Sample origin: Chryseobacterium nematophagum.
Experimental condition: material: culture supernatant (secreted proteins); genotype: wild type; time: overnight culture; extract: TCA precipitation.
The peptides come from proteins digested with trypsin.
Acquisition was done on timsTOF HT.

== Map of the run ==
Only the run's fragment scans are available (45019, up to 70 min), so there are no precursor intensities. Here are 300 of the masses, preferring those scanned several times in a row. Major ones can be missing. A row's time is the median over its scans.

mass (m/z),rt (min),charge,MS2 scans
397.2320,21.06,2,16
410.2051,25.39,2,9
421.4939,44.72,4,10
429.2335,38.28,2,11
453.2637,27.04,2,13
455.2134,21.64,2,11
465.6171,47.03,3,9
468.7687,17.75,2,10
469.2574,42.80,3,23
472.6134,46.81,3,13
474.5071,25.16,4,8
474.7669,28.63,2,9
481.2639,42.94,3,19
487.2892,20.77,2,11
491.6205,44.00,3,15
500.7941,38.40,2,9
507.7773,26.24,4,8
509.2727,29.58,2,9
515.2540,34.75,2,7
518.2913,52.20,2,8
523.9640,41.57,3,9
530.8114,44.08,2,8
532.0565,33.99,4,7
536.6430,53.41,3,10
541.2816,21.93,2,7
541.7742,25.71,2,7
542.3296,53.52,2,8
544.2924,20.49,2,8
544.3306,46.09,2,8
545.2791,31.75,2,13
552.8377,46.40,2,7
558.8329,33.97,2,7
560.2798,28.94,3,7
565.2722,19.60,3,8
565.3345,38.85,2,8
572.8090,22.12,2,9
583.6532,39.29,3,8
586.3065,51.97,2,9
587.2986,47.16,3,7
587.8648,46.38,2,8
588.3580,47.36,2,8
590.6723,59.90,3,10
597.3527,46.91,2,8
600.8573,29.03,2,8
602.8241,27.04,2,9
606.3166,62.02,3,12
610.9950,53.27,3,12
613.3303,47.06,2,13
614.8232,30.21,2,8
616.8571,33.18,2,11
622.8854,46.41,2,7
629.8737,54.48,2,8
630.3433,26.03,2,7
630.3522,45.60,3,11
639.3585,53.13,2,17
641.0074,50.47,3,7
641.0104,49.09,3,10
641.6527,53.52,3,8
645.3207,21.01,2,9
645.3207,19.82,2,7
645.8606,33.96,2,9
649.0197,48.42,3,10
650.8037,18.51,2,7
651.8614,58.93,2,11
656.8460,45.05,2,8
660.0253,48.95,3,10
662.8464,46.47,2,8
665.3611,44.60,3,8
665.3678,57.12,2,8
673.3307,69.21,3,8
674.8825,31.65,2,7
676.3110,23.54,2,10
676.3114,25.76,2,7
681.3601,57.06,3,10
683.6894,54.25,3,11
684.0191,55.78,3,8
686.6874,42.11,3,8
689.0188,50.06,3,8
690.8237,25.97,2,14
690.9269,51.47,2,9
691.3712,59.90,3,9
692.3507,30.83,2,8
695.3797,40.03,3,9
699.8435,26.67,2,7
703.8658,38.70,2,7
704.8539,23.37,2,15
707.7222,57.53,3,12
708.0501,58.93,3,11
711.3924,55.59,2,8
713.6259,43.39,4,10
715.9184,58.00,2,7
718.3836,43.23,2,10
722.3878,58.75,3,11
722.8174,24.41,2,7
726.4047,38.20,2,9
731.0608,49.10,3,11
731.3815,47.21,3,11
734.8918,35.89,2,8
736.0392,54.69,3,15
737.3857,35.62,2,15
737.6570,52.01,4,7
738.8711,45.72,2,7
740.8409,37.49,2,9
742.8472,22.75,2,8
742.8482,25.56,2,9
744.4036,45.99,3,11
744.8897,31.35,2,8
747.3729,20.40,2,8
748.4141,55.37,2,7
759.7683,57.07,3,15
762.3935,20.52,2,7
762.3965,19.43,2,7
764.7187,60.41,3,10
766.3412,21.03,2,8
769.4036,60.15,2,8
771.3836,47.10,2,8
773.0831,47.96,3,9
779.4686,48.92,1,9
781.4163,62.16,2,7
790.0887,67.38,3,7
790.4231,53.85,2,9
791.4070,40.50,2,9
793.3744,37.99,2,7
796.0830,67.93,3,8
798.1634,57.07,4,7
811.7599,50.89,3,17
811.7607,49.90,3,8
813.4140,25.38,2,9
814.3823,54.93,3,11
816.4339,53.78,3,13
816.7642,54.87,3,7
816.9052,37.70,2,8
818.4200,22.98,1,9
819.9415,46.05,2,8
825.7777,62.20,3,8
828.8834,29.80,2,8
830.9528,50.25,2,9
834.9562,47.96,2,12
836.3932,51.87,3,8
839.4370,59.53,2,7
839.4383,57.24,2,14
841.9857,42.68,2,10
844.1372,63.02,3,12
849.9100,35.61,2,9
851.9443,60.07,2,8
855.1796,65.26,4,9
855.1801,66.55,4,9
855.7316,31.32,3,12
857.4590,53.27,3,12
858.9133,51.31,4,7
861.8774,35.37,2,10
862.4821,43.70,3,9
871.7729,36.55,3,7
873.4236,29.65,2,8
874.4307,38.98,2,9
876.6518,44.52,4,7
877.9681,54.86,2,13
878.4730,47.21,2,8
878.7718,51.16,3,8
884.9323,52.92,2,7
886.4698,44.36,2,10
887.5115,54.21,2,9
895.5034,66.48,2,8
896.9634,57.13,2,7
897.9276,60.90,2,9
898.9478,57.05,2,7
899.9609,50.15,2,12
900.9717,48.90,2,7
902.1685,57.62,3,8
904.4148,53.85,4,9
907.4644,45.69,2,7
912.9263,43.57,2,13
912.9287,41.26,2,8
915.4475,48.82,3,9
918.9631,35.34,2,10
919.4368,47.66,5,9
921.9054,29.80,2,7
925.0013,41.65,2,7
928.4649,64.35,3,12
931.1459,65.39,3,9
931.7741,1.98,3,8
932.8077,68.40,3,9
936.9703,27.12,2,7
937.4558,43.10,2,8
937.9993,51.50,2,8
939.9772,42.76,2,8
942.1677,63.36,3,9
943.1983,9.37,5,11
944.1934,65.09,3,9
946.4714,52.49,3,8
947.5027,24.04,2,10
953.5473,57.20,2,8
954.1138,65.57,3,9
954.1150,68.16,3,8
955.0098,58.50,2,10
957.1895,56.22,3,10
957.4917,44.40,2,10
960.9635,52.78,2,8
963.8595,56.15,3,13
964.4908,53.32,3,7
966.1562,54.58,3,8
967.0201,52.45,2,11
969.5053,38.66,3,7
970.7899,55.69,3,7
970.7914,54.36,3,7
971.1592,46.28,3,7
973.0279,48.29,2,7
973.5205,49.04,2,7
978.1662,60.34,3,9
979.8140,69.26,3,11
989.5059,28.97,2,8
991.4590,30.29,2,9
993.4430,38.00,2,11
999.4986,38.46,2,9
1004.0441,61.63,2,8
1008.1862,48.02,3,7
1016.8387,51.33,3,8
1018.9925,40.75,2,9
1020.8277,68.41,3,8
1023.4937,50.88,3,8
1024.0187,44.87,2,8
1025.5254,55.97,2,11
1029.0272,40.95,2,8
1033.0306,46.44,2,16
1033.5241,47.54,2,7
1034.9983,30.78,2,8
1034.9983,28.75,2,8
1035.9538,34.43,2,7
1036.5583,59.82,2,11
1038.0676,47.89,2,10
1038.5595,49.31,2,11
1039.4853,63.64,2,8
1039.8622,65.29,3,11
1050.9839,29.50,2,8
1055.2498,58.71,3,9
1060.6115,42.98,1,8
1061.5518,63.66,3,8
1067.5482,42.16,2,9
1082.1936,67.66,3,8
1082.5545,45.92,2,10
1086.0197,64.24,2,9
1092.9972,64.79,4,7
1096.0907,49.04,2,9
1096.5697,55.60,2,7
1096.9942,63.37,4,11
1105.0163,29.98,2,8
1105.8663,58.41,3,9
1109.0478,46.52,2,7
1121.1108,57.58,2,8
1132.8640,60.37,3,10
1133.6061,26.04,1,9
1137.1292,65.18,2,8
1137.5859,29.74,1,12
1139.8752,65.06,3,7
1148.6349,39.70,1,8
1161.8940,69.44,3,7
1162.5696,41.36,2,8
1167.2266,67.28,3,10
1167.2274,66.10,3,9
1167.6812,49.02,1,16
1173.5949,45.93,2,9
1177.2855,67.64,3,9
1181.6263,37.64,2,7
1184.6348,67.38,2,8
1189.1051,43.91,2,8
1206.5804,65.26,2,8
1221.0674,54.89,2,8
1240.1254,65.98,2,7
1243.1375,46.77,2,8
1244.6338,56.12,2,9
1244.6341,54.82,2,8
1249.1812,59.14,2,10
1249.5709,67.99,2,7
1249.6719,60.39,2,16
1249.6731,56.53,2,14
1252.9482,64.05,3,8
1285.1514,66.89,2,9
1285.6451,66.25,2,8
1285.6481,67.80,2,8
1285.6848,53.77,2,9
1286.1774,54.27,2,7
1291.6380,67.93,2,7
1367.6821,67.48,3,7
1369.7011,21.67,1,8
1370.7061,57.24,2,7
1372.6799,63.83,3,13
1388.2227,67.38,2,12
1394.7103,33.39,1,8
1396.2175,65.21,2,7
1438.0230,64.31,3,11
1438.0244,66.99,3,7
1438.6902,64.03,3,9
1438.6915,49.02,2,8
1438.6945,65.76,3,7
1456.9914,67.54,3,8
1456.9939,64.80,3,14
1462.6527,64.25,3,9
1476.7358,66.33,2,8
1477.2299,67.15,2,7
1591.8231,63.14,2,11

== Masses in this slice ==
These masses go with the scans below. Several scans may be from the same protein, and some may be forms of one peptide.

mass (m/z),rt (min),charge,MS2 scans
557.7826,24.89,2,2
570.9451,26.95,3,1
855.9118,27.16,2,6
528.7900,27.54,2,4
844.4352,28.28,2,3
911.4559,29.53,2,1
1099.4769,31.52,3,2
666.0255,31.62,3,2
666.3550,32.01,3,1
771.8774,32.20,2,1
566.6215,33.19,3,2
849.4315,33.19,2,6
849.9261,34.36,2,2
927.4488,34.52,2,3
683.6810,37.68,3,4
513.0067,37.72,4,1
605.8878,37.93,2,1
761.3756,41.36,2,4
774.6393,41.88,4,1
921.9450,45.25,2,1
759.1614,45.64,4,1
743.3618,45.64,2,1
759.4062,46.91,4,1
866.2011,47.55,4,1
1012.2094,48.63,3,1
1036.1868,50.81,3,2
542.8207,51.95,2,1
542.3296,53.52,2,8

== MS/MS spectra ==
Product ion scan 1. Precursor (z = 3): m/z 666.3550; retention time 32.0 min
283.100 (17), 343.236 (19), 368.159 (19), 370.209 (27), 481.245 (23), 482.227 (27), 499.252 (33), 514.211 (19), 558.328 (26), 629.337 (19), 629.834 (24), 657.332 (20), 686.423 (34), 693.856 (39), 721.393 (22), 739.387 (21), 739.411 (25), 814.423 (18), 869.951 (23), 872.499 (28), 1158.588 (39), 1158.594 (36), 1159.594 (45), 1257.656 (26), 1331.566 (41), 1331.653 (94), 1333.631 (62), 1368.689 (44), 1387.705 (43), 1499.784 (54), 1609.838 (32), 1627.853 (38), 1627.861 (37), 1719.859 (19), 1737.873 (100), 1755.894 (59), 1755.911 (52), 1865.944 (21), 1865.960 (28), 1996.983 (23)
Peptide: LQQQ[Deamidated]IQVGNDWTNKPVK
Estimated probability: 65%
Next best: LQQQIQ[Deamidated]VGNDWTNKPVK - 20%
Protein: RHS repeat-associated core domain-containing protein (D1632_15395, A0A3M7L9P9)
Labelled peaks, taking the likeliest candidate: 343.236 -> y3; 686.423 -> y6; 872.499 -> y7; 1158.588 -> y10; 1257.656 -> y11; 629.337 -> y11++; 1627.853 -> y14; 814.423 -> y14++; 1755.911 -> y15; 370.209 -> b3; 499.252 -> b4; 1368.689 -> y12-NH3; 1609.838 -> y14-H2O; 1737.873 -> y15-H2O; 869.951 -> y15-NH3++; 1865.944 -> y16-H2O; 481.245 -> b4-H2O; 482.227 -> b4-NH3; 629.834 -> y11++ M+1; 1159.594 -> y10 M+1

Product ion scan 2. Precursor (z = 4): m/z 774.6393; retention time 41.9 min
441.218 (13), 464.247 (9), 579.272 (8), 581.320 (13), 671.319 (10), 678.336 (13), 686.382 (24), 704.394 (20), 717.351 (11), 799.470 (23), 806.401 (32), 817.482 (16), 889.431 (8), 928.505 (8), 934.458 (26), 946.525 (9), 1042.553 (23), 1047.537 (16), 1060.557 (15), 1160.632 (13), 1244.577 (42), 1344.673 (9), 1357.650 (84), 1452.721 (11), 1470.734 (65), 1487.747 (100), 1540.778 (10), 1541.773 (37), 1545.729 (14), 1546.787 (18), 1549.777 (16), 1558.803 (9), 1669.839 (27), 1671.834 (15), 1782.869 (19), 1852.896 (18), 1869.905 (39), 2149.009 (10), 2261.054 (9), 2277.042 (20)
Peptide: [Gln->pyro-Glu]-QTHKVDGNPEEILVQNSYNELSQLQTK
Estimated probability: 60%
Protein: a variant or close relative of RHS repeat-associated core domain-containing protein (D1632_15395, A0A3M7L9P9), if the peptide is right
Labelled peaks: 704.394 -> y6; 817.482 -> y7; 946.525 -> y8; 1060.557 -> y9; 1671.834 -> b15; 717.351 -> b19+++; 686.382 -> y6-H2O; 799.470 -> y7-H2O; 928.505 -> y8-H2O; 1042.553 -> y9-H2O; 2261.054 -> b20-H2O

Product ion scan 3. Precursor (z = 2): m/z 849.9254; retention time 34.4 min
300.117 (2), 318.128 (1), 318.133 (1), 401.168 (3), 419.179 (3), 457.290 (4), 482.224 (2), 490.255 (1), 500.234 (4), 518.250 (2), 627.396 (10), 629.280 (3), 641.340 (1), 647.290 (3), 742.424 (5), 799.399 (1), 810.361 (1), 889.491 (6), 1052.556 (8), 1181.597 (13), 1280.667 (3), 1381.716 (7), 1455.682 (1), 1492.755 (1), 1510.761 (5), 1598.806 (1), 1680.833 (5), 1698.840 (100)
Peptide: TSETVQ[Deamidated]YFDGLGRPK
Estimated probability: 99%
Protein: RHS repeat-associated core domain-containing protein (D1632_15395, A0A3M7L9P9)
Labelled peaks: 457.290 -> y4; 627.396 -> y6; 742.424 -> y7; 889.491 -> y8; 1052.556 -> y9; 1181.597 -> y10; 1280.667 -> y11; 1381.716 -> y12; 1510.761 -> y13; 799.399 -> y14++; 318.128 -> b3; 419.179 -> b4; 518.250 -> b5; 647.290 -> b6; 810.361 -> b7; 1455.682 -> b13; 1492.755 -> y13-H2O; 300.117 -> b3-H2O; 401.168 -> b4-H2O; 500.234 -> b5-H2O; 629.280 -> b6-H2O; 490.255 -> a5; 1698.840 -> p; 318.133 -> int. SET

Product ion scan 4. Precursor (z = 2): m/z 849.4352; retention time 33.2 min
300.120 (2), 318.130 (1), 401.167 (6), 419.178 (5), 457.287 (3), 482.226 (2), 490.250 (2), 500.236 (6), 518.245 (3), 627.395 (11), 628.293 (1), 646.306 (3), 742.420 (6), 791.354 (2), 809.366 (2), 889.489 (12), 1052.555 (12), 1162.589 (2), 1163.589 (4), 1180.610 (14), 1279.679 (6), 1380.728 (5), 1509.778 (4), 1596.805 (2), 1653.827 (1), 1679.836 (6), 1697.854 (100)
Relative to scan 3, this peptide measures about 0.98 Da lighter. Recurring here: that scan's b3, b4, b5, y4, y6, y7, y8 and y9. Shifted by that mass: that scan's b6 to 646.306, b7 to 809.366, y10 to 1180.610, y11 to 1279.679, y12 to 1380.728.
Peptide: TSETVQYFDGLGRPK
Estimated probability: 99%
Protein: RHS repeat-associated core domain-containing protein (D1632_15395, A0A3M7L9P9)
Labelled peaks: 457.287 -> y4; 627.395 -> y6; 742.420 -> y7; 889.489 -> y8; 1052.555 -> y9; 1180.610 -> y10; 1279.679 -> y11; 1380.728 -> y12; 1509.778 -> y13; 1596.805 -> y14; 318.130 -> b3; 419.178 -> b4; 518.245 -> b5; 646.306 -> b6; 809.366 -> b7; 1163.589 -> y10-NH3; 300.120 -> b3-H2O; 401.167 -> b4-H2O; 500.236 -> b5-H2O; 628.293 -> b6-H2O; 791.354 -> b7-H2O; 490.250 -> a5; 1697.854 -> p

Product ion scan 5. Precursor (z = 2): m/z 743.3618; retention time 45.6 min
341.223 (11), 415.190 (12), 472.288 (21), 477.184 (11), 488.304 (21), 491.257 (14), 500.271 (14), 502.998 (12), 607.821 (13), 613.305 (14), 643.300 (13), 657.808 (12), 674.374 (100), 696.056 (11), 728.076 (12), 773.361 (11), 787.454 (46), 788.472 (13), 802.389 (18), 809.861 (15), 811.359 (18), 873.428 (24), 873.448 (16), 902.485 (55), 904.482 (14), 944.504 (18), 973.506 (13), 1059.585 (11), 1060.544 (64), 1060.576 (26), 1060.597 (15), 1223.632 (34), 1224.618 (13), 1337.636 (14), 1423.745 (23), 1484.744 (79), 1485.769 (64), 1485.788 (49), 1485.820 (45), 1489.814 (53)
Peptide: FDYSAN[Deamidated]IADEVIK
Estimated probability: 99%
Protein: RHS repeat-associated core domain-containing protein (D1632_15395, A0A3M7L9P9)
Labelled peaks: 488.304 -> y4; 674.374 -> y6; 787.454 -> y7; 902.485 -> y8; 973.506 -> y9; 1060.544 -> y10; 1223.632 -> y11

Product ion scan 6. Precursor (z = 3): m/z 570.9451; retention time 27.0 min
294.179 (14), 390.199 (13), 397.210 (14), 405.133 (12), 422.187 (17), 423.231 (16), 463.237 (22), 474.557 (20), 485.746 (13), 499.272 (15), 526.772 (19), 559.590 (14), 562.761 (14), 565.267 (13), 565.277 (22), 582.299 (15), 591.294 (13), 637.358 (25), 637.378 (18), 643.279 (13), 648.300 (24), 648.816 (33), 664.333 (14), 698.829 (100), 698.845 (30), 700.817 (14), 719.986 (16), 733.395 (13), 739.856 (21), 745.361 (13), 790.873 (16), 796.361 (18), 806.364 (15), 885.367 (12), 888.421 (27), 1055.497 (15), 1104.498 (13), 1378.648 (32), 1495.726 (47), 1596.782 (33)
Peptide: NTVTDEDGNKTIEFK
Estimated probability: 99%
Protein: RHS repeat-associated core domain-containing protein (D1632_15395, A0A3M7L9P9)
Labelled peaks: 294.179 -> y2; 423.231 -> y3; 637.358 -> y5; 648.300 -> y11++; 698.829 -> y12++; 1495.726 -> y13; 1596.782 -> y14; 1378.648 -> y12-H2O; 739.856 -> y13-NH3++; 700.817 -> b13-NH3++; 565.267 -> p-NH3+++; 390.199 -> int. IEF

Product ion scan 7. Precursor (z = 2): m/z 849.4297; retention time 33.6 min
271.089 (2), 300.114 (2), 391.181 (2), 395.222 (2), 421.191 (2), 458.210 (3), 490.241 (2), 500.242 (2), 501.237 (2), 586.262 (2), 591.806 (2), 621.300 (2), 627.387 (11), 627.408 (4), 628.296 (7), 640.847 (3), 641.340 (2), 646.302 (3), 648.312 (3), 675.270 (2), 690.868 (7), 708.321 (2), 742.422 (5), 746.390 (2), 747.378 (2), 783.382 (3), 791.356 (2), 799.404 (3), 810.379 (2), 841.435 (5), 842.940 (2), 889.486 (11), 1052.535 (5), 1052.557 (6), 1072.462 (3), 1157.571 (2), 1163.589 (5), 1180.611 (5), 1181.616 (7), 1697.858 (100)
The same precursor as scan 4 and at about the same time. Recurring here: that scan's b6, y6, y7, y8, y9 and y10.
Peptide: TSETVQYFDGLGRPK
Estimated probability: 90%
Protein: RHS repeat-associated core domain-containing protein (D1632_15395, A0A3M7L9P9)
Labelled peaks: 627.387 -> y6; 742.422 -> y7; 889.486 -> y8; 1052.557 -> y9; 1180.611 -> y10; 690.868 -> y12++; 646.302 -> b6; 1163.589 -> y10-NH3; 746.390 -> y13-H2O++; 300.114 -> b3-H2O; 500.242 -> b5-H2O; 628.296 -> b6-H2O; 791.356 -> b7-H2O; 1697.858 -> p; 1181.616 -> y10 M+1

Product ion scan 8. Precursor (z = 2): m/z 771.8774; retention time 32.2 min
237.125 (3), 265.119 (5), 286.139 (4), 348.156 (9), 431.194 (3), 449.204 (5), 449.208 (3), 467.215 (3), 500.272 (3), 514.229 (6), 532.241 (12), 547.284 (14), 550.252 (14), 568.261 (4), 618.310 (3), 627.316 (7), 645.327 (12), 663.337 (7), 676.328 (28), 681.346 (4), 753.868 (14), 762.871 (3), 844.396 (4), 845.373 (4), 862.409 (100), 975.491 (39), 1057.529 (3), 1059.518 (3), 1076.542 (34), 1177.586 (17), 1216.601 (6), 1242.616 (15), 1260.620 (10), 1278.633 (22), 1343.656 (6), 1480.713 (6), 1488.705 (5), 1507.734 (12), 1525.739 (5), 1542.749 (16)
Peptide: YTTTTIWENNATK
Estimated probability: 99%
Protein: RHS repeat-associated core domain-containing protein (D1632_15395, A0A3M7L9P9)
Labelled peaks: 547.284 -> y5; 676.328 -> y6; 862.409 -> y7; 975.491 -> y8; 1076.542 -> y9; 1177.586 -> y10; 1278.633 -> y11; 265.119 -> b2; 467.215 -> b4; 568.261 -> b5; 681.346 -> b6; 844.396 -> y7-H2O; 845.373 -> y7-NH3; 1059.518 -> y9-NH3; 1260.620 -> y11-H2O; 348.156 -> b3-H2O; 449.204 -> b4-H2O; 550.252 -> b5-H2O; 663.337 -> b6-H2O; 237.125 -> a2; 762.871 -> p-H2O++; 1542.749 -> p

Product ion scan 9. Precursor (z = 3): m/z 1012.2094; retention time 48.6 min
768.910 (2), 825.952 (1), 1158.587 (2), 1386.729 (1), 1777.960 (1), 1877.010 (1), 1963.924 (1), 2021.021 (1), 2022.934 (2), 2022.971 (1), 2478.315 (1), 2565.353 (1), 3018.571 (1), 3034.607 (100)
Peptide: VLEQSPLDRLQ[Deamidated]QQIQVGNDWTNKPVK
Estimated probability: 20%
Next best: VLEQSPLDRLQQQ[Deamidated]IQVGNDWTNKPVK - 15%; VLEQSPLDRLQQ[Deamidated]QIQVGNDWTNKPVK - 15%; VLEQSPLDRLQQQIQ[Deamidated]VGNDWTNKPVK - 5%
Protein: RHS repeat-associated core domain-containing protein (D1632_15395, A0A3M7L9P9), if the peptide is right
Labelled peaks, taking the likeliest candidate: 1158.587 -> y10; 2478.315 -> y21; 2565.353 -> y22; 768.910 -> b13++; 1777.960 -> b15; 1877.010 -> b16; 1386.729 -> b24-NH3++; 3034.607 -> p

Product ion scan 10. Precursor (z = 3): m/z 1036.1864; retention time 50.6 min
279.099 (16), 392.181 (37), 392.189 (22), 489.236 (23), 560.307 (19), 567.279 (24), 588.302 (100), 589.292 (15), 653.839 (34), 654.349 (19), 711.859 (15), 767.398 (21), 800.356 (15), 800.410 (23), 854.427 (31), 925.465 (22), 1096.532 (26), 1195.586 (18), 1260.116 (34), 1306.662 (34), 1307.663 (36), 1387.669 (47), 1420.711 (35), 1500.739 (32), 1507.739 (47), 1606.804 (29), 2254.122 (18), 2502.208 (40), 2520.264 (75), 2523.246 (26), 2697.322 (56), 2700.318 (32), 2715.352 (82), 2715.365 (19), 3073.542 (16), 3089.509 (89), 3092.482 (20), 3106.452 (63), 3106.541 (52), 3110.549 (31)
Peptide: DYLPVPQSSTGNGAIVSNPLGNASSIYGAEK
Estimated probability: 90%
Protein: RHS repeat-associated core domain-containing protein (D1632_15395, A0A3M7L9P9)
Labelled peaks: 567.279 -> y5; 767.398 -> y7; 854.427 -> y8; 925.465 -> y9; 1096.532 -> y11; 1306.662 -> y13; 653.839 -> y13++; 1420.711 -> y14; 1507.739 -> y15; 1606.804 -> y16; 1260.116 -> y26++; 2715.352 -> y28; 279.099 -> b2; 392.181 -> b3; 489.236 -> b4; 588.302 -> b5; 1387.669 -> b14; 1500.739 -> b15; 2502.208 -> y26-NH3; 2697.322 -> y28-H2O; 2523.246 -> b26-NH3; 560.307 -> a5; 3106.541 -> p; 1307.663 -> y13 M+1

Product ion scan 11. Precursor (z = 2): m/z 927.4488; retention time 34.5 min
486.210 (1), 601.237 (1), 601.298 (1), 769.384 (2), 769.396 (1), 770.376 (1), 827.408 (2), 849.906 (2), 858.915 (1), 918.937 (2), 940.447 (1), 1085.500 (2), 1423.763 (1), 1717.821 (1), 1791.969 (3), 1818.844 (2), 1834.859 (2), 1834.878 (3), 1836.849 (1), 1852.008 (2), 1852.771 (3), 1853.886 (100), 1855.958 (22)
Peptide: HQGYNILSGNPAYQYK picked at isotope +1
Estimated probability: 45%
Next best: HEGYNILSGNPAYKYK - 35%
Protein: RHS repeat-associated core domain-containing protein (D1632_15395, A0A3M7L9P9), if the peptide is right
Labelled peaks, taking the likeliest candidate: 601.298 -> y4; 769.384 -> y6; 940.447 -> y8; 486.210 -> b4; 849.906 -> y15-NH3++

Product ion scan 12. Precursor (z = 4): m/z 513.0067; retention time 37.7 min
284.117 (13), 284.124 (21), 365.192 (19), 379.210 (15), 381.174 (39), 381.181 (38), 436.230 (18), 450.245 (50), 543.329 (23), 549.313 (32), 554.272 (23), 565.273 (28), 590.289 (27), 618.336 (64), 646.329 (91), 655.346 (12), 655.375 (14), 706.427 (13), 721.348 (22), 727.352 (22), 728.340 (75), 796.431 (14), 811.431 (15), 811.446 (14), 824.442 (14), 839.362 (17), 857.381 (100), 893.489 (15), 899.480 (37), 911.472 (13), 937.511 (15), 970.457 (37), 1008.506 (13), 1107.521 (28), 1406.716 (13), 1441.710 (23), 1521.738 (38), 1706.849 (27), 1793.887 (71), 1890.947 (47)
Peptide: ASPSGKDVVTHIEYDAFGR
Estimated probability: 99%
Protein: RHS repeat-associated core domain-containing protein (D1632_15395, A0A3M7L9P9)
Labelled peaks: 379.210 -> y3; 450.245 -> y4; 565.273 -> y5; 728.340 -> y6; 857.381 -> y7; 970.457 -> y8; 1107.521 -> y9; 554.272 -> y9++; 1406.716 -> y12; 1521.738 -> y13; 1706.849 -> y15; 1793.887 -> y16; 1890.947 -> y17; 839.362 -> y7-H2O

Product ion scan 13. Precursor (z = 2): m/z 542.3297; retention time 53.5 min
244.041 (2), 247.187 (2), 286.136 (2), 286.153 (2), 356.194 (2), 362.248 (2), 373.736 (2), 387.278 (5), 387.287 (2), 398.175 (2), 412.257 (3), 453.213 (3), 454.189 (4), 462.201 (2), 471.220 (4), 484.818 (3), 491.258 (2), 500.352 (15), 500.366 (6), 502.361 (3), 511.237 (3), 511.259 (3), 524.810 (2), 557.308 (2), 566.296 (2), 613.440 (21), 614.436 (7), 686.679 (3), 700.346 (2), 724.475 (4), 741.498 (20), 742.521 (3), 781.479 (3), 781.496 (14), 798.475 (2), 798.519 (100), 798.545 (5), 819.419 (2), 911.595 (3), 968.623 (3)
Peptide: NGKGQVLLVR
Estimated probability: 60%
Protein: a variant or close relative of RHS repeat-associated core domain-containing protein (D1632_15395, A0A3M7L9P9), if the peptide is right
Labelled peaks: 387.278 -> y3; 500.352 -> y4; 566.296 -> b6-H2O

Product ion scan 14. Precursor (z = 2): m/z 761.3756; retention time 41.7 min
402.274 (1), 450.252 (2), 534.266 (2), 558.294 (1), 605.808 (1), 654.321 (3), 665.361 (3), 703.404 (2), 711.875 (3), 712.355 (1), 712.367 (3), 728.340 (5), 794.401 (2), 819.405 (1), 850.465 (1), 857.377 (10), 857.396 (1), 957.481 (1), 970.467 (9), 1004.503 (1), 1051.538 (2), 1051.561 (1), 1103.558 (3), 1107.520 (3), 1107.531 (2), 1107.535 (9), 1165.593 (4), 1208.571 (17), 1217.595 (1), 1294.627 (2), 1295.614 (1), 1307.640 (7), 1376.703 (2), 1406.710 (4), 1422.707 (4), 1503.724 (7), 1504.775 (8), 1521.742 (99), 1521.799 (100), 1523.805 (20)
Against scan 12, this peptide measures about 527.26 Da lighter. Shared peaks include that scan's y4, y6, y7, y8, y9 and y12.
Peptide: DVVTHIEYDAFGR
Estimated probability: 99%
Protein: RHS repeat-associated core domain-containing protein (D1632_15395, A0A3M7L9P9)
Labelled peaks: 450.252 -> y4; 728.340 -> y6; 857.377 -> y7; 970.467 -> y8; 1107.520 -> y9; 1208.571 -> y10; 1307.640 -> y11; 654.321 -> y11++; 1406.710 -> y12; 665.361 -> b6; 794.401 -> b7; 957.481 -> b8; 534.266 -> b5-H2O; 1521.742 -> p
Another precursor seems to contribute: VKENSNFTAELAAK (2+), giving 402.274 -> y4; 703.404 -> y7; 819.405 -> b7; 850.465 -> y8; 1051.538 -> y10; 1165.593 -> y11; 1294.627 -> y12

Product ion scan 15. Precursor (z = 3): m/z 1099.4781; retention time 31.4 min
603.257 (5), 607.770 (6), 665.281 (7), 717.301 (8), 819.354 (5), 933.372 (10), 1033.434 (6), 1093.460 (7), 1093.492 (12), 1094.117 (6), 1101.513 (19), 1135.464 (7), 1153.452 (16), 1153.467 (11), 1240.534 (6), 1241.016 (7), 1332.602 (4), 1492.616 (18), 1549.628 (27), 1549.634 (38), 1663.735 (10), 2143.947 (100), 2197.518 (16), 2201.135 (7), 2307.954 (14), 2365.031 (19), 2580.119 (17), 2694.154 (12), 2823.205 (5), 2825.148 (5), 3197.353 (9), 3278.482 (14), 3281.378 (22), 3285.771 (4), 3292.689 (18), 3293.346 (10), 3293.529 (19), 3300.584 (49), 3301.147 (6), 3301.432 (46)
Peptide: VTDASQNTDGYPGGGNVIGYDNNGNMTSHPDK picked at isotope +1
Estimated probability: 60%
Protein: RHS repeat-associated core domain-containing protein (D1632_15395, A0A3M7L9P9), if the peptide is right
Labelled peaks: 607.770 -> y11++; 665.281 -> y12++; 1492.616 -> y13; 1549.634 -> y14; 2143.947 -> y21; 2580.119 -> y25; 2694.154 -> y26; 1135.464 -> b11-NH3; 1093.460 -> p-NH3+++

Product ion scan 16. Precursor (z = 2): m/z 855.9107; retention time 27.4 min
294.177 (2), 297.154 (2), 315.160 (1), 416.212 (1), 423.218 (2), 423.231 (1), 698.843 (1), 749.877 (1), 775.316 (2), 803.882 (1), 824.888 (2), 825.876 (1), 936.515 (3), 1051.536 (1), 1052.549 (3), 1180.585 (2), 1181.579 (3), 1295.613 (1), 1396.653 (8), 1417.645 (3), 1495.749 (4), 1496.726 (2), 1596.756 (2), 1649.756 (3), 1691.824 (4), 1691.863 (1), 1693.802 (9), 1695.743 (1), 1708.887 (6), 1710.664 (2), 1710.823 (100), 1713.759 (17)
The same neutral mass as scan 6, at another charge and at about the same time. Shared peaks include scan 6's y2, y12++, y13 and y14.
Peptide: NTVTDEDGNKTIEFK
Estimated probability: 99%
Protein: RHS repeat-associated core domain-containing protein (D1632_15395, A0A3M7L9P9)
Labelled peaks: 294.177 -> y2; 423.218 -> y3; 936.515 -> y8; 1051.536 -> y9; 1180.585 -> y10; 1295.613 -> y11; 1396.653 -> y12; 698.843 -> y12++; 1495.749 -> y13; 1596.756 -> y14; 315.160 -> b3; 416.212 -> b4; 775.316 -> b7; 1417.645 -> b13; 297.154 -> b3-H2O; 1710.823 -> p; 1181.579 -> y10 M+1

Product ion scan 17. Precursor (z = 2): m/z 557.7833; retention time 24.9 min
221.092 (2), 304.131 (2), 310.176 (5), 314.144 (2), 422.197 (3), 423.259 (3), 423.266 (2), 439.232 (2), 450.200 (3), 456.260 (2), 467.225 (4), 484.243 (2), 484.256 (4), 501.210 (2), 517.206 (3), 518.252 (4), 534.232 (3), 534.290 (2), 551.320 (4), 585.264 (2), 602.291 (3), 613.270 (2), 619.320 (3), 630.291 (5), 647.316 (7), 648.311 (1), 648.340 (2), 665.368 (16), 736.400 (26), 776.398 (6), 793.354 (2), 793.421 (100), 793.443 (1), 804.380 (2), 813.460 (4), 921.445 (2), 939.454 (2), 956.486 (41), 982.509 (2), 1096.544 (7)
Peptide: GTYGANQLYK
Estimated probability: 99%
Protein: RHS repeat-associated core domain-containing protein (D1632_15395, A0A3M7L9P9)
Labelled peaks: 310.176 -> y2; 423.259 -> y3; 551.320 -> y4; 665.368 -> y5; 736.400 -> y6; 793.421 -> y7; 956.486 -> y8; 450.200 -> b5; 534.290 -> y4-NH3; 648.340 -> y5-NH3; 776.398 -> y7-NH3; 939.454 -> y8-NH3; 304.131 -> b3-H2O; 221.092 -> int. YG; 314.144 -> int. ANQ

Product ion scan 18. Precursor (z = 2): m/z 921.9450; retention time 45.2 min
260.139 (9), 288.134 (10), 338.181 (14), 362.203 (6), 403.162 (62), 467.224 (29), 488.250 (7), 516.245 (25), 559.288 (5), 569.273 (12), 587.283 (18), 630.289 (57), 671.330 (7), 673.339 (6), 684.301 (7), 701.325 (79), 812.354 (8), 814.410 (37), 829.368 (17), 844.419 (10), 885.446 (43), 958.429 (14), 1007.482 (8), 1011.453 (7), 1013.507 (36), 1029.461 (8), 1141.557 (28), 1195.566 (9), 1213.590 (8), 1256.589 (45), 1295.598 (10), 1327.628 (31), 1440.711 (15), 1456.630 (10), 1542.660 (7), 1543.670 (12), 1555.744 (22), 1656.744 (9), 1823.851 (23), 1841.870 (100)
Peptide: TWDLADQQALAYEYR
Estimated probability: 99%
Protein: RHS repeat-associated core domain-containing protein (D1632_15395, A0A3M7L9P9)
Labelled peaks: 338.181 -> y2; 467.224 -> y3; 630.289 -> y4; 701.325 -> y5; 814.410 -> y6; 885.446 -> y7; 1013.507 -> y8; 1141.557 -> y9; 1256.589 -> y10; 1327.628 -> y11; 1440.711 -> y12; 1555.744 -> y13; 288.134 -> b2; 403.162 -> b3; 516.245 -> b4; 587.283 -> b5; 958.429 -> b8; 1029.461 -> b9; 1213.590 -> b11; 569.273 -> b5-H2O; 684.301 -> b6-H2O; 812.354 -> b7-H2O; 1011.453 -> b9-H2O; 1195.566 -> b11-H2O; 260.139 -> a2; 488.250 -> a4; 559.288 -> a5

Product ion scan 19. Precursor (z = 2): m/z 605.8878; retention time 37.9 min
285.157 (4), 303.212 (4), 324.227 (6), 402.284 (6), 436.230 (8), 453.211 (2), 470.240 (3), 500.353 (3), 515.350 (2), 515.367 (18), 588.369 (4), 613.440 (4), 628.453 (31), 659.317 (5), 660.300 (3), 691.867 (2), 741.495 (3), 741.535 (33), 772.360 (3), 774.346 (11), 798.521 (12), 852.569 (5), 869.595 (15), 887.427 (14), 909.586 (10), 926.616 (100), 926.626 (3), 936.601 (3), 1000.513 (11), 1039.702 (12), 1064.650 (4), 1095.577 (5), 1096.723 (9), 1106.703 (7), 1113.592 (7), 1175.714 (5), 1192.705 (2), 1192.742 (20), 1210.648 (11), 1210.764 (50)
Peptide: NGIGQLLLVRK
Estimated probability: 99%
Protein: RHS repeat-associated core domain-containing protein (D1632_15395, A0A3M7L9P9)
Labelled peaks: 303.212 -> y2; 402.284 -> y3; 515.367 -> y4; 628.453 -> y5; 741.535 -> y6; 869.595 -> y7; 926.616 -> y8; 1039.702 -> y9; 1096.723 -> y10; 285.157 -> b3; 470.240 -> b5; 1064.650 -> b10; 852.569 -> y7-NH3; 909.586 -> y8-NH3; 453.211 -> b5-NH3; 1210.764 -> p

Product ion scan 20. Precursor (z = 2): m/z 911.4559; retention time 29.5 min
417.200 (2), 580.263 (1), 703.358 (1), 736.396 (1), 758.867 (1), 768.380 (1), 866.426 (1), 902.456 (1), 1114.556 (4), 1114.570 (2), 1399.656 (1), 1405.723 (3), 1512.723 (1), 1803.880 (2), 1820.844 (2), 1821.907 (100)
Peptide: SSIEYKGTYGANQLYK
Estimated probability: 90%
Protein: RHS repeat-associated core domain-containing protein (D1632_15395, A0A3M7L9P9)
Labelled peaks: 736.396 -> y6; 1114.556 -> y10; 1405.723 -> y12; 703.358 -> y12++; 417.200 -> b4; 580.263 -> b5; 866.426 -> b8; 1399.656 -> b13; 1512.723 -> b14; 758.867 -> y13-H2O++; 902.456 -> p-H2O++; 1821.907 -> p

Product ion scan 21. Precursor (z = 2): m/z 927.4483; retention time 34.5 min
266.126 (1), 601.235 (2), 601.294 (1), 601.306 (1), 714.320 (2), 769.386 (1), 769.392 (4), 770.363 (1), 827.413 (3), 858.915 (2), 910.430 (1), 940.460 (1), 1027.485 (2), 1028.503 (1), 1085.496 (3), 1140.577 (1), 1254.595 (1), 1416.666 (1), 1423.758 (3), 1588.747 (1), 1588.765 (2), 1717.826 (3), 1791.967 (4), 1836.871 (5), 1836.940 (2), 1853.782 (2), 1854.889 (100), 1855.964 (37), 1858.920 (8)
Peptide: HQGYNILSGNPAYQYK picked at isotope +1
Estimated probability: 60%
Next best: HEGYNILSGNPAYKYK - 30%
Protein: RHS repeat-associated core domain-containing protein (D1632_15395, A0A3M7L9P9), if the peptide is right
Labelled peaks, taking the likeliest candidate: 601.294 -> y4; 769.386 -> y6; 940.460 -> y8; 1027.485 -> y9; 1140.577 -> y10; 266.126 -> b2

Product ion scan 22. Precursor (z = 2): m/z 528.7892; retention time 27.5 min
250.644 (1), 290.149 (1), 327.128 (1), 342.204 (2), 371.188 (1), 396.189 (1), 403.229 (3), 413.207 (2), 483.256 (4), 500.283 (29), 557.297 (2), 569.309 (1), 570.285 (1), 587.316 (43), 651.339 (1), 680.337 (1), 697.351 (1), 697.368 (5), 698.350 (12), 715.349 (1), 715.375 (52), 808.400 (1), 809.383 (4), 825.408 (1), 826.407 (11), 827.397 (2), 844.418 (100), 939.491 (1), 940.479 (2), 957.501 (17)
Peptide: VLEQSPLDR
Estimated probability: 99%
Protein: RHS repeat-associated core domain-containing protein (D1632_15395, A0A3M7L9P9)
Labelled peaks: 290.149 -> y2; 403.229 -> y3; 500.283 -> y4; 250.644 -> y4++; 587.316 -> y5; 715.375 -> y6; 844.418 -> y7; 957.501 -> y8; 342.204 -> b3; 557.297 -> b5; 483.256 -> y4-NH3; 569.309 -> y5-H2O; 570.285 -> y5-NH3; 697.368 -> y6-H2O; 698.350 -> y6-NH3; 826.407 -> y7-H2O; 827.397 -> y7-NH3; 939.491 -> y8-H2O; 940.479 -> y8-NH3; 413.207 -> int. SPLD

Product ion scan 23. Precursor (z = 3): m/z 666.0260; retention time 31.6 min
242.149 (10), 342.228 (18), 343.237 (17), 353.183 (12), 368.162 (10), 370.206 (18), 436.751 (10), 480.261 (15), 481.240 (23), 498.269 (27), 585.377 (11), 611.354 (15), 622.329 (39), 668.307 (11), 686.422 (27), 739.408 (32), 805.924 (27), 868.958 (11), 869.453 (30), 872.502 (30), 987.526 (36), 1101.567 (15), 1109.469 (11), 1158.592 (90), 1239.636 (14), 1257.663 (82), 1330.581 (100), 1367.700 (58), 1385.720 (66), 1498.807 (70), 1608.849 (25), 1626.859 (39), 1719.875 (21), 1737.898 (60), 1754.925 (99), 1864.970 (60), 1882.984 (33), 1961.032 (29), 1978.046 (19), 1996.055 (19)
Peptide: LQQQIQVGNDWTNKPVK
Estimated probability: 50%
Next best: IQQQIQVGNDWTNKPVK - 50%
Protein: RHS repeat-associated core domain-containing protein (D1632_15395, A0A3M7L9P9)
Labelled peaks, taking the likeliest candidate: 343.237 -> y3; 585.377 -> y5; 686.422 -> y6; 872.502 -> y7; 436.751 -> y7++; 987.526 -> y8; 1101.567 -> y9; 1158.592 -> y10; 1257.663 -> y11; 1385.720 -> y12; 1498.807 -> y13; 1626.859 -> y14; 1754.925 -> y15; 1882.984 -> y16; 242.149 -> b2; 370.206 -> b3; 498.269 -> b4; 611.354 -> b5; 739.408 -> b6; 1367.700 -> y12-H2O; 1608.849 -> y14-H2O; 1737.898 -> y15-NH3; 868.958 -> y15-H2O++; 869.453 -> y15-NH3++; 1864.970 -> y16-H2O; 353.183 -> b3-NH3; 480.261 -> b4-H2O; 481.240 -> b4-NH3; 1996.055 -> p

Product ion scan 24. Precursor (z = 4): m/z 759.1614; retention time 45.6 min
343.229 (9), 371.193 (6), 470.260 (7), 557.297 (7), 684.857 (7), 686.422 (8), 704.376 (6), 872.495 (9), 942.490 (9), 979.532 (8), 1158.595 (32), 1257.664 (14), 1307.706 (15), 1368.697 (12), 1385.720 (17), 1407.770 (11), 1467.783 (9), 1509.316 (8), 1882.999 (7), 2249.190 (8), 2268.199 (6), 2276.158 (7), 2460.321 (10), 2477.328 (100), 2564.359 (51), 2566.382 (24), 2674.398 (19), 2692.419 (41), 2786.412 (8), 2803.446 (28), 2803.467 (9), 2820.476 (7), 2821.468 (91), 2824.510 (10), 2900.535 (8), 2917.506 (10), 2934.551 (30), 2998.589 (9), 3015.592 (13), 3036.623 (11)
Against scan 22, this peptide measures about 1977.05 Da heavier. Shared peaks include that scan's b5. Moved by the same mass: that scan's y4 to 2477.328 (y21 here), y5 to 2564.359 (y22 here), y6 to 2692.419 (y23 here), y7 to 2821.468 (y24 here), y8 to 2934.551 (y25 here).
Peptide: VLEQSPLDRLQQQIQVGNDWTNKPVK
Estimated probability: 99%
Protein: RHS repeat-associated core domain-containing protein (D1632_15395, A0A3M7L9P9)
Labelled peaks: 343.229 -> y3; 686.422 -> y6; 872.495 -> y7; 1158.595 -> y10; 1257.664 -> y11; 1385.720 -> y12; 1882.999 -> y16; 2477.328 -> y21; 2564.359 -> y22; 2692.419 -> y23; 2821.468 -> y24; 2934.551 -> y25; 1467.783 -> y25++; 470.260 -> b4; 557.297 -> b5; 1407.770 -> b12; 704.376 -> b12++; 1368.697 -> y12-NH3; 684.857 -> y12-NH3++; 2249.190 -> y19-H2O; 2460.321 -> y21-NH3; 2803.446 -> y24-H2O; 2917.506 -> y25-NH3; 2674.398 -> b23-NH3; 371.193 -> int. LEQ

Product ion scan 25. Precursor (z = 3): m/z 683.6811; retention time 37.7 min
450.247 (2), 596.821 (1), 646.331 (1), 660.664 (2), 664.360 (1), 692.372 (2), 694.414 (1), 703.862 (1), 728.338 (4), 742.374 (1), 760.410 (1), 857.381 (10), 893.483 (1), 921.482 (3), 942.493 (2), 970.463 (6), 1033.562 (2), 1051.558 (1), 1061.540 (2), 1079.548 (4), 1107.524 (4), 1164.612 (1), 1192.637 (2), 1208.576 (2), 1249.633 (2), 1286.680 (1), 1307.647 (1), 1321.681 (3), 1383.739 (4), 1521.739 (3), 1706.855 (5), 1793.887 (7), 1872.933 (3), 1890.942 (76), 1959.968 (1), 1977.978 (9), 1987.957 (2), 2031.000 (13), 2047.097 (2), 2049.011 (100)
The same neutral mass as scan 12, at another charge and at about the same time. The peaks in common include that scan's y6, y7, y8, y9, y13, y15, y16 and y17.
Peptide: ASPSGKDVVTHIEYDAFGR
Estimated probability: 99%
Protein: RHS repeat-associated core domain-containing protein (D1632_15395, A0A3M7L9P9)
Labelled peaks: 450.247 -> y4; 728.338 -> y6; 857.381 -> y7; 970.463 -> y8; 1107.524 -> y9; 1208.576 -> y10; 1307.647 -> y11; 703.862 -> y12++; 1521.739 -> y13; 1706.855 -> y15; 1793.887 -> y16; 1890.942 -> y17; 1977.978 -> y18; 742.374 -> b8; 942.493 -> b10; 1079.548 -> b11; 1192.637 -> b12; 596.821 -> b12++; 1321.681 -> b13; 1872.933 -> y17-H2O; 1959.968 -> y18-H2O; 1061.540 -> b11-H2O; 1051.558 -> a11; 2049.011 -> p

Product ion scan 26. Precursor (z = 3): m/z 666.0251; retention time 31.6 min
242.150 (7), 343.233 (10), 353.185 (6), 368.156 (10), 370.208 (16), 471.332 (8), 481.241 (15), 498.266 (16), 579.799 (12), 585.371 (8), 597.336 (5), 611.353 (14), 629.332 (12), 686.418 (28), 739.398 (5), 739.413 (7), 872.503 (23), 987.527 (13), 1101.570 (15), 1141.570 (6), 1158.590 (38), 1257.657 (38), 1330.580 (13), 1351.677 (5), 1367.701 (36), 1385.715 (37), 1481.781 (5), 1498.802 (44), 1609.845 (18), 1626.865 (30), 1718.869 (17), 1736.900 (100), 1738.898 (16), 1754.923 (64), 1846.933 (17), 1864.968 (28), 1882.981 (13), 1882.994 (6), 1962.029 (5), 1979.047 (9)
Peptide: LQQQIQVGNDWTNKPVK
Estimated probability: 50%
Next best: IQQQIQVGNDWTNKPVK - 50%
Protein: RHS repeat-associated core domain-containing protein (D1632_15395, A0A3M7L9P9)
Labelled peaks, taking the likeliest candidate: 343.233 -> y3; 471.332 -> y4; 585.371 -> y5; 686.418 -> y6; 872.503 -> y7; 987.527 -> y8; 1101.570 -> y9; 1158.590 -> y10; 579.799 -> y10++; 1257.657 -> y11; 629.332 -> y11++; 1385.715 -> y12; 1498.802 -> y13; 1626.865 -> y14; 1754.923 -> y15; 1882.981 -> y16; 242.150 -> b2; 370.208 -> b3; 498.266 -> b4; 611.353 -> b5; 739.413 -> b6; 1141.570 -> y10-NH3; 1367.701 -> y12-H2O; 1481.781 -> y13-NH3; 1609.845 -> y14-NH3; 1736.900 -> y15-H2O; 1864.968 -> y16-H2O; 353.185 -> b3-NH3; 481.241 -> b4-NH3

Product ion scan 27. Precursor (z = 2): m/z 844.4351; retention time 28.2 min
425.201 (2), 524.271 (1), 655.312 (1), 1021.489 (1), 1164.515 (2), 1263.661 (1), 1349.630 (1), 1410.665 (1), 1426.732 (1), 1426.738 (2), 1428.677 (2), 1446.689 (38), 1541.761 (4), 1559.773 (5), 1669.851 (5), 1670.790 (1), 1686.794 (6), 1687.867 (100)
Peptide: KLPGKGWEHMVYDK
Estimated probability: 99%
Protein: RHS repeat-associated core domain-containing protein (D1632_15395, A0A3M7L9P9)
Labelled peaks: 425.201 -> y3; 524.271 -> y4; 655.312 -> y5; 1164.515 -> y9; 1349.630 -> y11; 1446.689 -> y12; 1559.773 -> y13; 1263.661 -> b11; 1426.732 -> b12; 1541.761 -> b13; 1428.677 -> y12-H2O; 1687.867 -> p

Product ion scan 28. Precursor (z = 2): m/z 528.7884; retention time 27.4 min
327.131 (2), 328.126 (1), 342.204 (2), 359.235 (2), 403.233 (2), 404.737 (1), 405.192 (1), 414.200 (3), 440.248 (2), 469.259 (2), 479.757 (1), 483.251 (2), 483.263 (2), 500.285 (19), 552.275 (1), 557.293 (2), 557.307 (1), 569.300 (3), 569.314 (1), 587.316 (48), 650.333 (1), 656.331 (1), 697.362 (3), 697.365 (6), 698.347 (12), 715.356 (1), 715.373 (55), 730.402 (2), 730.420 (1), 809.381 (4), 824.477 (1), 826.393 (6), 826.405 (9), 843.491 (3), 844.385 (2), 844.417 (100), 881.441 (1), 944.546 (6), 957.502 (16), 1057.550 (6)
Same precursor as scan 22 and at about the same time. Shared peaks include that scan's b3, b5, y3, y4, y5, y6, y7 and y8.
Peptide: VLEQSPLDR
Estimated probability: 99%
Protein: RHS repeat-associated core domain-containing protein (D1632_15395, A0A3M7L9P9)
Labelled peaks: 403.233 -> y3; 500.285 -> y4; 587.316 -> y5; 715.373 -> y6; 844.417 -> y7; 957.502 -> y8; 342.204 -> b3; 557.293 -> b5; 483.251 -> y4-NH3; 569.300 -> y5-H2O; 697.362 -> y6-H2O; 698.347 -> y6-NH3; 826.405 -> y7-H2O; 414.200 -> y7-NH3++

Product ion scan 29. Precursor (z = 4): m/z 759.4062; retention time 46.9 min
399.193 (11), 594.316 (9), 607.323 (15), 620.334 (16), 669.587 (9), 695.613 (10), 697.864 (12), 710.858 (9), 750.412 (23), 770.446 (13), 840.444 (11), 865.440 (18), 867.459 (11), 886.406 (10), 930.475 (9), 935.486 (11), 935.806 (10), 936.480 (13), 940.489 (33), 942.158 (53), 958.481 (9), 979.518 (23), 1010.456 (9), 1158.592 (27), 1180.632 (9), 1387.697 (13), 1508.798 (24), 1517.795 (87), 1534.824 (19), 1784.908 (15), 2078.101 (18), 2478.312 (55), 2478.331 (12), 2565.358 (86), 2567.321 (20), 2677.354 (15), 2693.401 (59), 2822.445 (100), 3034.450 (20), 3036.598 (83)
Peptide: VLEQSPLDRLQQQIQ[Deamidated]VGNDWTNKPVK
Estimated probability: 5%
Next best: VLEQSPLDRLQQQ[Deamidated]IQVGNDWTNKPVK - 5%; VLEQSPLDRLQQ[Deamidated]QIQVGNDWTNKPVK - 5%; VLEQSPLDRLQ[Deamidated]QQIQVGNDWTNKPVK - 5%
Protein: RHS repeat-associated core domain-containing protein (D1632_15395, A0A3M7L9P9), if the peptide is right
Labelled peaks, taking the likeliest candidate: 1158.592 -> y10; 2478.312 -> y21; 2565.358 -> y22; 2693.401 -> y23; 2822.445 -> y24; 930.475 -> b24+++; 620.334 -> y11-H2O++; 1517.795 -> b13-H2O

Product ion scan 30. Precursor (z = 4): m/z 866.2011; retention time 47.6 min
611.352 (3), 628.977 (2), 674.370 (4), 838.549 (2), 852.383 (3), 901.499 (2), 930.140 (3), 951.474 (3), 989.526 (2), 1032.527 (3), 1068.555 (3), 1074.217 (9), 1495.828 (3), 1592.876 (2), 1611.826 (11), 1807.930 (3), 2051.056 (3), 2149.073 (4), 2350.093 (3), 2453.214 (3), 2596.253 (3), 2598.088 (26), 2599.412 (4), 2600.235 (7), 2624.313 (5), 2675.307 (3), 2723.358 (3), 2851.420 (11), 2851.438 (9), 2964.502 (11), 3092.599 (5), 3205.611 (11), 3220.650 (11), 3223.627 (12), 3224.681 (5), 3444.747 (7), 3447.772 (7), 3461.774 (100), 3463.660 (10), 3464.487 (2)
Peptide: LQQQIQVGNDWTNKPVKFDYSANIADEVIK
Estimated probability: 90%
Protein: RHS repeat-associated core domain-containing protein (D1632_15395, A0A3M7L9P9)
Labelled peaks: 674.370 -> y6; 901.499 -> y8; 2051.056 -> y18; 2453.214 -> y21; 2624.313 -> y23; 2723.358 -> y24; 2851.420 -> y25; 2964.502 -> y26; 3092.599 -> y27; 3220.650 -> y28; 1074.217 -> y28+++; 611.352 -> b5; 989.526 -> b17++; 2675.307 -> b23; 930.140 -> b24+++; 3461.774 -> p

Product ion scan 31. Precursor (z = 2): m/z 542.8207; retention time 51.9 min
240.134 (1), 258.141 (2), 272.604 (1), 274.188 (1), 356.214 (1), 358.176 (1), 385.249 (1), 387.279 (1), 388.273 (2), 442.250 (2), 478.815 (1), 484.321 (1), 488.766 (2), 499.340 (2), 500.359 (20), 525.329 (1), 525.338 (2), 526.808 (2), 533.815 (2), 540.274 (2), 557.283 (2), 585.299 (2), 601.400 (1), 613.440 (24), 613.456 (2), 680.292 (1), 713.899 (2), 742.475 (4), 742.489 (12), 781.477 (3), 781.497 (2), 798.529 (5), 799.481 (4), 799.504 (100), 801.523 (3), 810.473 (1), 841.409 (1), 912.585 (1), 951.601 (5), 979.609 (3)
Peptide: N[Deamidated]GIGQ[Deamidated]LLLVR
Estimated probability: 95%
Protein: RHS repeat-associated core domain-containing protein (D1632_15395, A0A3M7L9P9)
Labelled peaks: 274.188 -> y2; 387.279 -> y3; 500.359 -> y4; 613.440 -> y5; 742.475 -> y6; 799.504 -> y7; 912.585 -> y8; 585.299 -> b6; 258.141 -> a3; 533.815 -> p-H2O++

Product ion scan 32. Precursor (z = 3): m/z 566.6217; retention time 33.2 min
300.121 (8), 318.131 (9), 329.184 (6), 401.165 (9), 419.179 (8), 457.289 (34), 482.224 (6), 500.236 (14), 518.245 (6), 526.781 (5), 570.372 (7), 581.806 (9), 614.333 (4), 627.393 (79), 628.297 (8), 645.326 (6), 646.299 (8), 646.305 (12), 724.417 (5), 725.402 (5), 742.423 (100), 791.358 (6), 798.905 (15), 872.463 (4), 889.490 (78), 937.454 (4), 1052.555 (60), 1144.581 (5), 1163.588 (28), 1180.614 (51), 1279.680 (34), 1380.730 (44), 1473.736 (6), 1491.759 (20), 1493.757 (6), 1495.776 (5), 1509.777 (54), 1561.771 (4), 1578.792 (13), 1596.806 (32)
The same neutral mass as scan 7, at another charge and at about the same time. The peaks in common include that scan's b6, y6, y7, y8, y9 and y10.
Peptide: TSETVQYFDGLGRPK
Estimated probability: 99%
Protein: RHS repeat-associated core domain-containing protein (D1632_15395, A0A3M7L9P9)
Labelled peaks: 457.289 -> y4; 570.372 -> y5; 627.393 -> y6; 742.423 -> y7; 889.490 -> y8; 1052.555 -> y9; 526.781 -> y9++; 1180.614 -> y10; 1279.680 -> y11; 1380.730 -> y12; 1509.777 -> y13; 1596.806 -> y14; 798.905 -> y14++; 318.131 -> b3; 419.179 -> b4; 518.245 -> b5; 646.305 -> b6; 724.417 -> y7-H2O; 725.402 -> y7-NH3; 872.463 -> y8-NH3; 1163.588 -> y10-NH3; 581.806 -> y10-H2O++; 1491.759 -> y13-H2O; 1578.792 -> y14-H2O; 300.121 -> b3-H2O; 401.165 -> b4-H2O; 500.236 -> b5-H2O; 628.297 -> b6-H2O; 791.358 -> b7-H2O; 329.184 -> int. TVQ

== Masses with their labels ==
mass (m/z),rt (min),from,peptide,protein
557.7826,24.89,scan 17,GTYGANQLYK,RHS repeat-associated core domain-containing protein (A0A3M7L9P9)
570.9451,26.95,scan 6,NTVTDEDGNKTIEFK,RHS repeat-associated core domain-containing protein (A0A3M7L9P9)
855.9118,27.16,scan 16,NTVTDEDGNKTIEFK,RHS repeat-associated core domain-containing protein (A0A3M7L9P9)
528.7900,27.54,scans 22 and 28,VLEQSPLDR,RHS repeat-associated core domain-containing protein (A0A3M7L9P9)
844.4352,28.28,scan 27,KLPGKGWEHMVYDK,RHS repeat-associated core domain-containing protein (A0A3M7L9P9)
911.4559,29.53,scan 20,SSIEYKGTYGANQLYK,RHS repeat-associated core domain-containing protein (A0A3M7L9P9)
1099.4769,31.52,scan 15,VTDASQNTDGYPGGGNVIGYDNNGNMTSHPDK picked at isotope +1 (uncertain),"RHS repeat-associated core domain-containing protein (A0A3M7L9P9), if the peptide is right"
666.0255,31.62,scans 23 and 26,LQQQIQVGNDWTNKPVK (I or L uncertain),RHS repeat-associated core domain-containing protein (A0A3M7L9P9)
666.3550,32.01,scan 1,LQQQ[Deamidated]IQVGNDWTNKPVK (site uncertain),RHS repeat-associated core domain-containing protein (A0A3M7L9P9)
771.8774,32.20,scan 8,YTTTTIWENNATK,RHS repeat-associated core domain-containing protein (A0A3M7L9P9)
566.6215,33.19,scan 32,TSETVQYFDGLGRPK,RHS repeat-associated core domain-containing protein (A0A3M7L9P9)
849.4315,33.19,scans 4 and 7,TSETVQYFDGLGRPK,RHS repeat-associated core domain-containing protein (A0A3M7L9P9)
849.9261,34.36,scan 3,TSETVQ[Deamidated]YFDGLGRPK,RHS repeat-associated core domain-containing protein (A0A3M7L9P9)
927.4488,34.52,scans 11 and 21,HQGYNILSGNPAYQYK picked at isotope +1 (uncertain),"RHS repeat-associated core domain-containing protein (A0A3M7L9P9), if the peptide is right"
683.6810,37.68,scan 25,ASPSGKDVVTHIEYDAFGR,RHS repeat-associated core domain-containing protein (A0A3M7L9P9)
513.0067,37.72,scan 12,ASPSGKDVVTHIEYDAFGR,RHS repeat-associated core domain-containing protein (A0A3M7L9P9)
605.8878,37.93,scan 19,NGIGQLLLVRK,RHS repeat-associated core domain-containing protein (A0A3M7L9P9)
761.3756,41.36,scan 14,DVVTHIEYDAFGR,RHS repeat-associated core domain-containing protein (A0A3M7L9P9)
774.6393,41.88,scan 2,[Gln->pyro-Glu]-QTHKVDGNPEEILVQNSYNELSQLQTK (uncertain),"a variant or close relative of RHS repeat-associated core domain-containing protein (A0A3M7L9P9), if the peptide is right"
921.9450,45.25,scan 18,TWDLADQQALAYEYR,RHS repeat-associated core domain-containing protein (A0A3M7L9P9)
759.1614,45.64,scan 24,VLEQSPLDRLQQQIQVGNDWTNKPVK,RHS repeat-associated core domain-containing protein (A0A3M7L9P9)
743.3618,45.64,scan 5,FDYSAN[Deamidated]IADEVIK,RHS repeat-associated core domain-containing protein (A0A3M7L9P9)
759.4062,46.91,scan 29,VLEQSPLDRLQQQIQ[Deamidated]VGNDWTNKPVK (only a guess),"RHS repeat-associated core domain-containing protein (A0A3M7L9P9), if the peptide is right"
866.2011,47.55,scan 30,LQQQIQVGNDWTNKPVKFDYSANIADEVIK,RHS repeat-associated core domain-containing protein (A0A3M7L9P9)
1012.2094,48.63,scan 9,VLEQSPLDRLQ[Deamidated]QQIQVGNDWTNKPVK (only a guess),"RHS repeat-associated core domain-containing protein (A0A3M7L9P9), if the peptide is right"
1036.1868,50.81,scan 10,DYLPVPQSSTGNGAIVSNPLGNASSIYGAEK,RHS repeat-associated core domain-containing protein (A0A3M7L9P9)
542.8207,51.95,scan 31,N[Deamidated]GIGQ[Deamidated]LLLVR,RHS repeat-associated core domain-containing protein (A0A3M7L9P9)
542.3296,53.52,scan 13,NGKGQVLLVR (uncertain),"a variant or close relative of RHS repeat-associated core domain-containing protein (A0A3M7L9P9), if the peptide is right"

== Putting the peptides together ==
- Scans 1, 3, 4, 5, 6, 7, 8, 10, 12, 14, 16, 17, 18, 19, 20, 22, 23, 24, 25, 26, 27, 28, 30, 31 and 32: 17 peptides of RHS repeat-associated core domain-containing protein (D1632_15395, A0A3M7L9P9). These scans cover residues 47-61, 68-86, 90-120, 126-219, 252-266 and 277-290 of its 1097 residues. Scans 2, 9, 11, 13, 15, 21 and 29 may belong here too.